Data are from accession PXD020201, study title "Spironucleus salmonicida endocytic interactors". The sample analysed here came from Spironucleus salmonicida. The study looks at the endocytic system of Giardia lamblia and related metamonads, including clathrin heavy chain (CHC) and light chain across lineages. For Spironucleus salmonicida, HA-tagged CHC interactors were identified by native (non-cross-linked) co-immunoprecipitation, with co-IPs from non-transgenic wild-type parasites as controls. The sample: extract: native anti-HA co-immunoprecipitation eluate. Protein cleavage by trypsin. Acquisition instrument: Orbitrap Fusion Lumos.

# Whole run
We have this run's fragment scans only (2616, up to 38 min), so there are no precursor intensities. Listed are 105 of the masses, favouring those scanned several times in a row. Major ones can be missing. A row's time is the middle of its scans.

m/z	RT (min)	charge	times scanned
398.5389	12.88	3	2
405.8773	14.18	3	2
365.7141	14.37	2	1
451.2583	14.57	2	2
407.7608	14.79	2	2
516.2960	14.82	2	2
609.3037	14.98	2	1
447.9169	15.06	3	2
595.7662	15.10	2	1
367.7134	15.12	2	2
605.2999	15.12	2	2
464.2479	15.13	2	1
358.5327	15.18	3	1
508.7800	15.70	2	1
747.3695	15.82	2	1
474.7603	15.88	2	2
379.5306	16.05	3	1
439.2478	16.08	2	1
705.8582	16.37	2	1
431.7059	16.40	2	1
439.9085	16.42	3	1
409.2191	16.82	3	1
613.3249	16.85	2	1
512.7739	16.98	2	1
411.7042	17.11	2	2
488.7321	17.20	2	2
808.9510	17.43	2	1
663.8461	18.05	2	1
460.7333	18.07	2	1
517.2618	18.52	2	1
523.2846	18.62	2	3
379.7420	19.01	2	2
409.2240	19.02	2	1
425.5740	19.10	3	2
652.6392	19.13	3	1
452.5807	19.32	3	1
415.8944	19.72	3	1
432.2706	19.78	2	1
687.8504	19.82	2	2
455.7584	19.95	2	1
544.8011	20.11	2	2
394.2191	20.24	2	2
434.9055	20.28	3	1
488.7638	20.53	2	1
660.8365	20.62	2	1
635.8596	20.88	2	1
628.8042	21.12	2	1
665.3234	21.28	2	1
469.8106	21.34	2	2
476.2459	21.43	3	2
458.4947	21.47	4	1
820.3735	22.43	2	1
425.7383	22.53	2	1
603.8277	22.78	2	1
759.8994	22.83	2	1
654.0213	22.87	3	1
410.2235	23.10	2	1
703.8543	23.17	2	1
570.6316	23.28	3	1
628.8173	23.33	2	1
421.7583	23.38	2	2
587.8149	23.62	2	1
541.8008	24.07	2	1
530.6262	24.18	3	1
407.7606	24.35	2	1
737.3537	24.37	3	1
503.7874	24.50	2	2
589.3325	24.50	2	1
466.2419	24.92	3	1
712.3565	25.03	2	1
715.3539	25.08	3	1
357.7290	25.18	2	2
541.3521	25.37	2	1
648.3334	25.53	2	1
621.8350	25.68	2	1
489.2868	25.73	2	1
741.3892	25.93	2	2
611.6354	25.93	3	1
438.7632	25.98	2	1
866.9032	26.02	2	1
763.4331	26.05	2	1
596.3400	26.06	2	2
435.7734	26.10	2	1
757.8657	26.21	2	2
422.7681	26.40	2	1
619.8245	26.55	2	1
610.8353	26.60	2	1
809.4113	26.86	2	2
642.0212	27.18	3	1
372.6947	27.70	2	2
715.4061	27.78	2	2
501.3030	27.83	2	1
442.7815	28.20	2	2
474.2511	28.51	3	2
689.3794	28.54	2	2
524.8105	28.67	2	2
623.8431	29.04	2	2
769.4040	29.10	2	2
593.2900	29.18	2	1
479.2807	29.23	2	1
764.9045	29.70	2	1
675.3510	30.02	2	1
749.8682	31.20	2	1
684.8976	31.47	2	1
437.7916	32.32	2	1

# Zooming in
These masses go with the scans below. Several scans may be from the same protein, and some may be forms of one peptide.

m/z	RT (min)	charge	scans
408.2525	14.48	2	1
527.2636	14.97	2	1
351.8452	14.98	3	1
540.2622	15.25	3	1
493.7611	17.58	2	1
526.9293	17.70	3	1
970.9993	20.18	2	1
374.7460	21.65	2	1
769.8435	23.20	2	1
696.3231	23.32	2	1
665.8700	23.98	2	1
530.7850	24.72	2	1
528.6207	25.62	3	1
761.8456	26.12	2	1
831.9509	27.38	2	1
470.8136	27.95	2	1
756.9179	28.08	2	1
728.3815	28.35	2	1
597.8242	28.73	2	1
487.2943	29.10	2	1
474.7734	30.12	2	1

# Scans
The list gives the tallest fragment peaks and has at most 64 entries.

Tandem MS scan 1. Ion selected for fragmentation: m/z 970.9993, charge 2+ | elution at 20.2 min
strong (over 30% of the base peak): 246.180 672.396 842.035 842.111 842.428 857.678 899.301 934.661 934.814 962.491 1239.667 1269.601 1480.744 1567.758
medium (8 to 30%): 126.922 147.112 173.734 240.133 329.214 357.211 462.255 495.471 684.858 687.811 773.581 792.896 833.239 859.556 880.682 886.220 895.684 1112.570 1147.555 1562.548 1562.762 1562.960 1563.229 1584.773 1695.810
ID: GTVVSEEPREGQPLSEVK (90%)
Source protein: Elongation factor 2 (SS50377_15477, V6LIQ4)
Peak labels: y(1) 147.112; y(2) 246.180; y(4) 462.255; y(6) 672.396; y(11) 1239.667; y(12)²⁺ 684.858; y(14) 1584.773; y(14)²⁺ 792.896; y(15)²⁺ 842.428; b(4) 357.211; b(12) 1269.601; b(16) 1695.810; y(14)-NH3 1567.758; b(3)-H2O 240.133; a(4) 329.214; prec-NH3²⁺ 962.491

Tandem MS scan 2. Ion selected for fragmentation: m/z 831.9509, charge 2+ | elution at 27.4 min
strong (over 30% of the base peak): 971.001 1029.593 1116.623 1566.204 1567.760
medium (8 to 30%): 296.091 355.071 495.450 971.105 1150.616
ID: ATSSSISAIQTNLLEK (60%)
Source protein: LisH domain-containing protein (SS50377_13677, V6LRG8), if the peptide is right
Peak labels: y(9) 1029.593; y(10) 1116.623

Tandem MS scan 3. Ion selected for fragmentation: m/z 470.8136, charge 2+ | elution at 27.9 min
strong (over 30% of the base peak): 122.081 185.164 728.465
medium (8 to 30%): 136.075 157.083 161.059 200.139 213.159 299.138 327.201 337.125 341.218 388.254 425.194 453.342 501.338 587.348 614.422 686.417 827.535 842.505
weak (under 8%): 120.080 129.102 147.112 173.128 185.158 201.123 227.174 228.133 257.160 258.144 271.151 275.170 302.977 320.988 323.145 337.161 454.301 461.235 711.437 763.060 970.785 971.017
ID: IVNLLLQK (99%)
Source protein: DNA helicase (SS50377_16544, V6LRV1)
Peak labels: y(1) 147.112; y(2) 275.170; y(3) 388.254; y(4) 501.338; y(5) 614.422; y(6) 728.465; y(7) 827.535; b(2) 213.159; b(3) 327.201; y(1)-H2O 129.102; y(2)-H2O 257.160; y(2)-NH3 258.144; y(6)-NH3 711.437; a(2) 185.164; int(NLL) 341.218; int(NLLL) 454.301

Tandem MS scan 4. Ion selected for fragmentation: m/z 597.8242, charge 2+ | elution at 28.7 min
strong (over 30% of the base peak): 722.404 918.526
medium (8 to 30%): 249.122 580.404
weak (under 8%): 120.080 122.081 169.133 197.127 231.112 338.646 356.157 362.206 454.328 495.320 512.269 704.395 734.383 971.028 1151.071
ID: EFPVPLTYTK (80%)
Source protein: 4-alpha-glucanotransferase (SS50377_12009, V6LTJ6), if the peptide is right
Peak labels: y(4) 512.269; y(6) 722.404; y(8) 918.526; y(6)-H2O 704.395; b(3)-H2O 356.157; a(2) 249.122; int(PV-CO) 169.133; int(PV) 197.127; F immonium 120.080

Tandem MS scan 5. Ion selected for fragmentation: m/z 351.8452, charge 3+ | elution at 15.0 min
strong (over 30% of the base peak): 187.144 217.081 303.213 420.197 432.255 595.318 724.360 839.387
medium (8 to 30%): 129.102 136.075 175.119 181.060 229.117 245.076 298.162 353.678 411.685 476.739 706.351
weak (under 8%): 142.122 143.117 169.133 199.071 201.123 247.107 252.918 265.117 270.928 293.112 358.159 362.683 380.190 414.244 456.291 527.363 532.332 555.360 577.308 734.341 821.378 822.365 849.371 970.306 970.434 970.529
ID: TLDEYEKR (99%)
Source protein: Elongation factor 1-alpha (SS50377_16931, V6LHU9)
Peak labels: y(1) 175.119; y(2) 303.213; y(3) 432.255; y(4) 595.318; y(4)²⁺ 298.162; y(5) 724.360; y(5)²⁺ 362.683; y(6) 839.387; y(6)²⁺ 420.197; y(7)²⁺ 476.739; y(3)-H2O 414.244; y(4)-H2O 577.308; y(5)-H2O 706.351; y(5)-H2O²⁺ 353.678; y(6)-H2O 821.378; y(6)-NH3 822.365; y(6)-NH3²⁺ 411.685; a(2) 187.144; int(LD-CO) 201.123; int(DE-CO) 217.081; int(LD) 229.117; int(DE) 245.076; int(EY-CO) 265.117; int(EY) 293.112; int(LDE) 358.159; Y immonium 136.075

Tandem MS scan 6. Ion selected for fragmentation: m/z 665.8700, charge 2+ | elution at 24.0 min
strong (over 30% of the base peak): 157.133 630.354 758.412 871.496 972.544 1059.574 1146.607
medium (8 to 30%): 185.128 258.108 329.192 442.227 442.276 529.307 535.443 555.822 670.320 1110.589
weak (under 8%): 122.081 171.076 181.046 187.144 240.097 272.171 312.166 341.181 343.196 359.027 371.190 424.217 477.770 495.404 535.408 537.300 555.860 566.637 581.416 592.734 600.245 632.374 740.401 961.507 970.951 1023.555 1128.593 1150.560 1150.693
ID: ALSSTLQTSLGPR (99%)
Source protein: T-complex protein 1 subunit epsilon (SS50377_13573, V6LQG7)
Peak labels: y(2) 272.171; y(3) 329.192; y(4) 442.276; y(5) 529.307; y(6) 630.354; y(7) 758.412; y(8) 871.496; y(9) 972.544; y(11) 1146.607; b(2) 185.128; b(11) 1059.574; y(3)-NH3 312.166; y(7)-H2O 740.401; y(9)-H2O²⁺ 477.770; y(11)-H2O 1128.593; b(4)-H2O 341.181; b(5)-H2O 442.227; a(2) 157.133; int(TLQ) 343.196

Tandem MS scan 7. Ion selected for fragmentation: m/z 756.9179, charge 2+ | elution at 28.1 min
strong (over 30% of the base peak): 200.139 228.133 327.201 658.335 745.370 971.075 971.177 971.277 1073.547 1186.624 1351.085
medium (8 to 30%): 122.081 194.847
ID: NLVISQISPDIEGK (90%)
Source protein: DNA helicase (SS50377_16544, V6LRV1)
Peak labels: y(6) 658.335; y(7) 745.370; y(10) 1073.547; y(11) 1186.624; b(2) 228.133; b(3) 327.201; a(2) 200.139

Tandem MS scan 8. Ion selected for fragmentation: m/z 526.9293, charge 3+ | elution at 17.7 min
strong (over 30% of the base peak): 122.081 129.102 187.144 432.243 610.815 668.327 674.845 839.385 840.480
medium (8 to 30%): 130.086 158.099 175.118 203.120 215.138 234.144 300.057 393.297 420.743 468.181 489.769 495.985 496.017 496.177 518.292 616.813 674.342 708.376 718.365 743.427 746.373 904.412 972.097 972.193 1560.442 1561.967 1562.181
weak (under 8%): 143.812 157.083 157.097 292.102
ID: SGVDAGDHPPITPTSK (90%)
Source protein: DNA topoisomerase (SS50377_10197, V6M7K9)
Peak labels: y(2) 234.144; y(4) 432.243; y(7) 743.427; y(8) 840.480; y(8)²⁺ 420.743; y(12)²⁺ 610.815; y(13)²⁺ 668.327; y(15)²⁺ 746.373; y(1)-H2O 129.102; y(1)-NH3 130.086

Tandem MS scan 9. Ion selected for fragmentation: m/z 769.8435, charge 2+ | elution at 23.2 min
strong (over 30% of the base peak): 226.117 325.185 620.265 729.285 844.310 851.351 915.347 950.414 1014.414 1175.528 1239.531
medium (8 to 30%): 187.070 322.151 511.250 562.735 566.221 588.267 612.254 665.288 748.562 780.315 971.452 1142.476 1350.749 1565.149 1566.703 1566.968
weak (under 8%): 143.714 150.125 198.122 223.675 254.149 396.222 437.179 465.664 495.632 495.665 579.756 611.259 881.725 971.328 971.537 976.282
ID: EGIPQVADYEDRM[Oxidation] (99%)
Source protein: Elongation factor 2 (SS50377_15477, V6LIQ4)
Peak labels: y(2) 322.151; y(3) 437.179; y(4) 566.221; y(5) 729.285; y(6) 844.310; y(7) 915.347; y(8) 1014.414; y(9) 1142.476; y(10) 1239.531; y(10)²⁺ 620.265; b(2) 187.070; y(5)-CH4SO 665.288; y(6)-CH4SO 780.315; y(7)-CH4SO 851.351; y(8)-CH4SO 950.414; y(9)-H2O²⁺ 562.735; y(10)-CH4SO 1175.528; y(10)-CH4SO²⁺ 588.267; y(10)-H2O²⁺ 611.259; int(PQ-CO) 198.122; int(PQ) 226.117; int(PQV) 325.185; int(GIPQ) 396.222; int(PQVAD) 511.250

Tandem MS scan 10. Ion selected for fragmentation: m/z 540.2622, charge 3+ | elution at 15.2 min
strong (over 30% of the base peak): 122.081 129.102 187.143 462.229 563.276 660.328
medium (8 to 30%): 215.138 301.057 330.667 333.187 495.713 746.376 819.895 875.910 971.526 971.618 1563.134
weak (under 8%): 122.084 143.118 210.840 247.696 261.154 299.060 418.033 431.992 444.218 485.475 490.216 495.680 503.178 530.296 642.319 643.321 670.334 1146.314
ID: TLKPEM[Oxidation]ENPTEASR (90%)
Source protein: Elongation factor 1-alpha (SS50377_16931, V6LHU9)
Peak labels: y(3) 333.187; y(4) 462.229; y(5) 563.276; y(6) 660.328; y(6)²⁺ 330.667; b(2) 215.138; y(4)-H2O 444.218; y(6)-H2O 642.319; a(2) 187.143; int(PEM[Oxidation]E) 503.178

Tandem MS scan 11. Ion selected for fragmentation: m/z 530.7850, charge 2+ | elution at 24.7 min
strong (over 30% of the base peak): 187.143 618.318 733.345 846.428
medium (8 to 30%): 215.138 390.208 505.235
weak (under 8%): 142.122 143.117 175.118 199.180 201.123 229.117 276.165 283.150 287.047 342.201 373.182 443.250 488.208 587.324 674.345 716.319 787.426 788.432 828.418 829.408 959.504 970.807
ID: TLLDIDNTR (99%)
Source protein: Keratin, type I cytoskeletal 9 (KRT9, P35527, Homo sapiens) (or a close relative), a common contaminant
Peak labels: y(1) 175.118; y(2) 276.165; y(3) 390.208; y(4) 505.235; y(5) 618.318; y(6) 733.345; y(7) 846.428; y(8) 959.504; b(2) 215.138; b(4) 443.250; y(3)-NH3 373.182; y(4)-NH3 488.208; y(6)-NH3 716.319; y(7)-H2O 828.418; y(7)-NH3 829.408; a(2) 187.143; int(LD-CO) 201.123; int(LD) 229.117; int(LLD) 342.201

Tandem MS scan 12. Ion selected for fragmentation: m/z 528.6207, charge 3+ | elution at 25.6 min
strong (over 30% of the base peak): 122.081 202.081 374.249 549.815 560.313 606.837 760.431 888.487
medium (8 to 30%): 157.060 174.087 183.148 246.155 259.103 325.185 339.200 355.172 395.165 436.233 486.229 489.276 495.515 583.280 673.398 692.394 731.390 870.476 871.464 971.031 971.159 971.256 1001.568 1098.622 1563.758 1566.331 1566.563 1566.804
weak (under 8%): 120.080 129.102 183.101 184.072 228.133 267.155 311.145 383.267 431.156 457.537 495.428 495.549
ID: NSGLNPIQSLADARK (99%)
Source protein: T-complex protein 1 subunit epsilon (SS50377_13573, V6LQG7)
Peak labels: y(3) 374.249; y(4) 489.276; y(5) 560.313; y(6) 673.398; y(7) 760.431; y(8) 888.487; y(9) 1001.568; y(10) 1098.622; y(10)²⁺ 549.815; y(11)²⁺ 606.837; b(2) 202.081; b(3) 259.103; b(5) 486.229; b(6) 583.280; y(1)-H2O 129.102; y(8)-H2O 870.476; y(8)-NH3 871.464; y(8)-NH3²⁺ 436.233; b(2)-H2O 184.072; a(2) 174.087; int(LN) 228.133; int(LNP) 325.185; int(PIQ) 339.200

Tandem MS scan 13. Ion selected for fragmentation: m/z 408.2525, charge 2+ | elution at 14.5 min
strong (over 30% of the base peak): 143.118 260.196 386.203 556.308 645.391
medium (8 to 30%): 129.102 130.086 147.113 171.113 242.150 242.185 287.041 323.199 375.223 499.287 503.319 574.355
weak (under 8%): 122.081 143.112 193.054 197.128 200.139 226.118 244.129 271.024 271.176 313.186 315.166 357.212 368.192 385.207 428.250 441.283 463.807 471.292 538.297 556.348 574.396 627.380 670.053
ID: GIAAKDIK (99%)
Source protein: Elongation factor 1-alpha (SS50377_16931, V6LHU9)
Peak labels: y(1) 147.113; y(2) 260.196; y(3) 375.223; y(4) 503.319; y(5) 574.355; y(6) 645.391; y(6)²⁺ 323.199; b(2) 171.113; b(3) 242.150; b(4) 313.186; b(5) 441.283; b(6) 556.308; y(1)-H2O 129.102; y(1)-NH3 130.086; y(2)-H2O 242.185; y(3)-H2O 357.212; y(5)-H2O 556.348; y(6)-H2O 627.380; b(6)-H2O 538.297; a(2) 143.118; int(AK) 200.139; int(KD) 244.129; int(AAK) 271.176; int(AKD) 315.166; int(AAKD) 386.203; int(AKDI) 428.250

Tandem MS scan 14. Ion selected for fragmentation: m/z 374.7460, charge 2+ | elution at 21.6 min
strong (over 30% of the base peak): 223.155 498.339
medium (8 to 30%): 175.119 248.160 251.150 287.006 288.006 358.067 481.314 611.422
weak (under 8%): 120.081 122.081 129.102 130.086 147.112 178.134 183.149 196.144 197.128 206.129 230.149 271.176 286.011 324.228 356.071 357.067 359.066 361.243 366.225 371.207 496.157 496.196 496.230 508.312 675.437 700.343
ID: unassigned

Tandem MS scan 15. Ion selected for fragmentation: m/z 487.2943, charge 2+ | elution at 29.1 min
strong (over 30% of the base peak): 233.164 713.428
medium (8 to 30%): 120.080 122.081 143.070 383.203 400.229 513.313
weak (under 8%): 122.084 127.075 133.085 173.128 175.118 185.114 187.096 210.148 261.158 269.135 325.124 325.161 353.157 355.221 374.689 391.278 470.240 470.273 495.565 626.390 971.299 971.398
ID: FISLIPQR (99%)
Source protein: DNA topoisomerase (SS50377_10197, V6M7K9)
Peak labels: y(1) 175.118; y(3) 400.229; y(4) 513.313; y(5) 626.390; y(6) 713.428; b(2) 261.158; y(3)-NH3 383.203; a(2) 233.164; F immonium 120.080

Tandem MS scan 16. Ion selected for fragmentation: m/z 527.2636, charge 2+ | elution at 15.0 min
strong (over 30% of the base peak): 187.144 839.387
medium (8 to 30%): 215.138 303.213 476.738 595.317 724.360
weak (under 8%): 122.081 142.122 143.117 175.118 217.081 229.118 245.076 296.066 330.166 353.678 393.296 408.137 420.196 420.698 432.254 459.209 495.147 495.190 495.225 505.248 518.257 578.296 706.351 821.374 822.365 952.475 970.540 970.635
The same neutral mass as scan 5, at another charge and at about the same time. Shared peaks include scan 5's y(1), y(2), y(3), y(4), y(5), y(6), y(6)²⁺ and y(7)²⁺.
ID: TLDEYEKR (99%)
Source protein: Elongation factor 1-alpha (SS50377_16931, V6LHU9)
Peak labels: y(1) 175.118; y(2) 303.213; y(3) 432.254; y(4) 595.317; y(5) 724.360; y(6) 839.387; y(6)²⁺ 420.196; y(7) 952.475; y(7)²⁺ 476.738; b(2) 215.138; b(3) 330.166; b(4) 459.209; y(4)-NH3 578.296; y(5)-H2O 706.351; y(5)-H2O²⁺ 353.678; y(6)-H2O 821.374; y(6)-NH3 822.365; a(2) 187.144; prec-H2O²⁺ 518.257; int(DE-CO) 217.081; int(LD) 229.118; int(DE) 245.076; int(DEY) 408.137

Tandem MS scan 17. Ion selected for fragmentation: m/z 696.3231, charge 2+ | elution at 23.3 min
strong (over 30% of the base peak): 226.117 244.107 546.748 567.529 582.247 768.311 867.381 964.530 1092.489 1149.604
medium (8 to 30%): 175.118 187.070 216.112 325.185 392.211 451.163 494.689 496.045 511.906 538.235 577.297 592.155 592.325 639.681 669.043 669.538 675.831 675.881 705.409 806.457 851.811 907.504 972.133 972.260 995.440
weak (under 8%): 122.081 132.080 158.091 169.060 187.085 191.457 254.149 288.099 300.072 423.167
Compared with scan 9, the neutral mass is about 147.04 Da lighter. The peaks in common include that scan's b(2). Moved by the same mass: scan 9's y(5) to 582.247 (y(4) here), y(7) to 768.311 (y(6) here), y(8) to 867.381 (y(7) here), y(9) to 995.440 (y(8) here), y(10) to 1092.489 (y(9) here).
ID: EGIPQVADYEDR (99%)
Source protein: Elongation factor 2 (SS50377_15477, V6LIQ4)
Peak labels: y(1) 175.118; y(4) 582.247; y(6) 768.311; y(7) 867.381; y(8) 995.440; y(9) 1092.489; y(9)²⁺ 546.748; b(2) 187.070; y(1)-NH3 158.091; y(9)-NH3²⁺ 538.235; b(2)-H2O 169.060; int(PQ) 226.117; int(PQV) 325.185

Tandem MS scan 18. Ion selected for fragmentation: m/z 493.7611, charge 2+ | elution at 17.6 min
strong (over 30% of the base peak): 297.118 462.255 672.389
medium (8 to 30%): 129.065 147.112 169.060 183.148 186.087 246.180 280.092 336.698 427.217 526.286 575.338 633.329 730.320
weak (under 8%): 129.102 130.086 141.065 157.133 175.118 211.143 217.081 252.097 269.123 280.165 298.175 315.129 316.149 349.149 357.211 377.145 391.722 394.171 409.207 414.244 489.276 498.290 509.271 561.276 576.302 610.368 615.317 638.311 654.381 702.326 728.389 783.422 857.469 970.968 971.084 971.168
Against scan 1, the neutral mass is about 954.48 Da lighter. Shared peaks include that scan's y(1), y(2), y(4) and y(6). Shifted by that mass: that scan's b(12) to 315.129 (b(3) here).
ID: EGQPLSEVK (99%)
Source protein: Elongation factor 2 (SS50377_15477, V6LIQ4)
Peak labels: y(1) 147.112; y(2) 246.180; y(4) 462.255; y(5) 575.338; y(6) 672.389; y(6)²⁺ 336.698; y(8) 857.469; b(3) 315.129; y(1)-H2O 129.102; y(1)-NH3 130.086; y(3)-H2O 357.211; y(6)-H2O 654.381; y(7)-NH3 783.422; y(7)-H2O²⁺ 391.722; b(2)-H2O 169.060; b(3)-H2O 297.118; b(4)-H2O 394.171; int(PL-CO) 183.148; int(GQ) 186.087; int(PL) 211.143; int(SE) 217.081; int(PLS-H2O) 280.165; int(PLS) 298.175; int(SEV) 316.149; int(PLSE) 427.217; int(PLSEV) 526.286

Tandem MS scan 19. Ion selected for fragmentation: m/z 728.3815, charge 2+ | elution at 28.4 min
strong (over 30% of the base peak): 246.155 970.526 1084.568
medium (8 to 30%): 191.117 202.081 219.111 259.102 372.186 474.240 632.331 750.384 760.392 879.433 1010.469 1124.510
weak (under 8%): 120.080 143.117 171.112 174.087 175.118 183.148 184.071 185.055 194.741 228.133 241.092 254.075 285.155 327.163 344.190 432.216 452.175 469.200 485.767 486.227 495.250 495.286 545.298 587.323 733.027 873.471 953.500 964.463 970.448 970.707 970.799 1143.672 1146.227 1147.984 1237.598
Against scan 12, the neutral mass is about 128.09 Da lighter. Shared peaks include that scan's b(2), b(3) and b(5). Moved by the same mass: scan 12's y(3) to 246.155 (y(2) here), y(5) to 432.216 (y(4) here), y(6) to 545.298 (y(5) here), y(7) to 632.331 (y(6) here), y(8) to 760.392 (y(7) here).
ID: NSGLNPIQSLADAR (99%)
Source protein: T-complex protein 1 subunit epsilon (SS50377_13573, V6LQG7)
Peak labels: y(1) 175.118; y(2) 246.155; y(4) 432.216; y(5) 545.298; y(6) 632.331; y(7) 760.392; y(8) 873.471; y(9) 970.526; y(9)²⁺ 485.767; y(10) 1084.568; b(2) 202.081; b(3) 259.102; b(4) 372.186; b(5) 486.227; y(9)-NH3 953.500; b(2)-H2O 184.071; b(2)-NH3 185.055; b(3)-H2O 241.092; b(5)-NH3 469.200; a(2) 174.087; a(4) 344.190; int(GL-CO) 143.117; int(GL) 171.112; int(LN) 228.133; int(GLN) 285.155

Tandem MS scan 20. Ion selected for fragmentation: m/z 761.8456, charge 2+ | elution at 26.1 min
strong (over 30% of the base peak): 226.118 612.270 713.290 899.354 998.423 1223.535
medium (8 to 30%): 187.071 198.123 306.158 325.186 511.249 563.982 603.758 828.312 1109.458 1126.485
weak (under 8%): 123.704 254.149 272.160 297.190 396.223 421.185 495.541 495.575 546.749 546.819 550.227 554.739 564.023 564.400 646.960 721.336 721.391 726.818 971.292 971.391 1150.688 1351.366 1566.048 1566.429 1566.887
Relative to scan 9, this peptide measures about 16.00 Da lighter. Shared peaks include scan 9's b(2). Shifted by that mass: that scan's y(2) to 306.158, y(3) to 421.185, y(4) to 550.227, y(5) to 713.290, y(6) to 828.312.
ID: EGIPQVADYEDRM (99%)
Source protein: Elongation factor 2 (SS50377_15477, V6LIQ4)
Peak labels: y(2) 306.158; y(3) 421.185; y(4) 550.227; y(5) 713.290; y(6) 828.312; y(7) 899.354; y(8) 998.423; y(9) 1126.485; y(10) 1223.535; y(10)²⁺ 612.270; b(2) 187.071; y(9)-NH3 1109.458; y(9)-H2O²⁺ 554.739; y(10)-NH3²⁺ 603.758; a(3) 272.160; int(PQ-CO) 198.123; int(PQ) 226.118; int(PQV) 325.186; int(GIPQ) 396.223; int(PQVAD) 511.249

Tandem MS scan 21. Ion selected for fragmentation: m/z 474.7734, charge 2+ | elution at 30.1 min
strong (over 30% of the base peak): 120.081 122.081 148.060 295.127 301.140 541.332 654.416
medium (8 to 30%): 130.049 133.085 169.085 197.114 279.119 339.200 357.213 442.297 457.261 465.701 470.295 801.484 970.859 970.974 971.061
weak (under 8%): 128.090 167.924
ID: KEVIALFE (99%)
Source protein: Ankyrin repeat-containing protein (SS50377_18810, V6LLZ0)
Peak labels: y(1) 148.060; y(2) 295.127; b(3) 357.213; b(4) 470.295; b(5) 541.332; b(6) 654.416; b(7) 801.484; y(1)-H2O 130.049; b(3)-H2O 339.200; F immonium 120.081

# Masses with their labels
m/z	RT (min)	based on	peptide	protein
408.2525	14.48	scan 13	GIAAKDIK	Elongation factor 1-alpha (V6LHU9)
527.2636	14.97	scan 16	TLDEYEKR	Elongation factor 1-alpha (V6LHU9)
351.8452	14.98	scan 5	TLDEYEKR	Elongation factor 1-alpha (V6LHU9)
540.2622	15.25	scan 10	TLKPEM[Oxidation]ENPTEASR	Elongation factor 1-alpha (V6LHU9)
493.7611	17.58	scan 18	EGQPLSEVK	Elongation factor 2 (V6LIQ4)
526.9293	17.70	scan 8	SGVDAGDHPPITPTSK	DNA topoisomerase (V6M7K9)
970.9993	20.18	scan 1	GTVVSEEPREGQPLSEVK	Elongation factor 2 (V6LIQ4)
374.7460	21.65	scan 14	unknown	-
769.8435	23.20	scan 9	EGIPQVADYEDRM[Oxidation]	Elongation factor 2 (V6LIQ4)
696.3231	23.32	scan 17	EGIPQVADYEDR	Elongation factor 2 (V6LIQ4)
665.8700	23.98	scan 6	ALSSTLQTSLGPR	T-complex protein 1 subunit epsilon (V6LQG7)
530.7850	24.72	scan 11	TLLDIDNTR	KRT9 of Homo sapiens (or a close relative), a contaminant
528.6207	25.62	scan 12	NSGLNPIQSLADARK	T-complex protein 1 subunit epsilon (V6LQG7)
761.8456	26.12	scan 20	EGIPQVADYEDRM	Elongation factor 2 (V6LIQ4)
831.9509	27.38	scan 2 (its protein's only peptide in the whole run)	ATSSSISAIQTNLLEK (uncertain)	LisH domain-containing protein (V6LRG8), if the peptide is right (rests on one peptide)
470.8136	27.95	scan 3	IVNLLLQK	DNA helicase (V6LRV1)
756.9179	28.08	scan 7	NLVISQISPDIEGK	DNA helicase (V6LRV1)
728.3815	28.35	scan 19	NSGLNPIQSLADAR	T-complex protein 1 subunit epsilon (V6LQG7)
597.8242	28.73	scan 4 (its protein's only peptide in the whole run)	EFPVPLTYTK (uncertain)	4-alpha-glucanotransferase (V6LTJ6), if the peptide is right (rests on one peptide)
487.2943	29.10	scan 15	FISLIPQR	DNA topoisomerase (V6M7K9)
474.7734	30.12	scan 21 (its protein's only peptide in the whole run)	KEVIALFE	Ankyrin repeat-containing protein (V6LLZ0) (rests on one peptide)

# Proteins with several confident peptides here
- Scans 1, 9, 17, 18 and 20: 4 peptides of Elongation factor 2 (SS50377_15477, V6LIQ4). These scans cover residues 751-768 and 829-841 of its 841 residues.
- Scans 3 and 7: 2 peptides of DNA helicase (SS50377_16544, V6LRV1). These scans cover residues 61-74 and 507-514 of its 626 residues.
- Scans 5, 10, 13 and 16: 3 peptides of Elongation factor 1-alpha (SS50377_16931, V6LHU9). These scans cover residues 38-45, 303-310 and 372-385 of its 438 residues.
- Scans 6, 12 and 19: 3 peptides of T-complex protein 1 subunit epsilon (SS50377_13573, V6LQG7). These scans cover residues 54-66 and 469-483 of its 548 residues.
- Scans 8 and 15: 2 peptides of DNA topoisomerase (SS50377_10197, V6M7K9). These scans cover residues 365-380 and 622-629 of its 884 residues.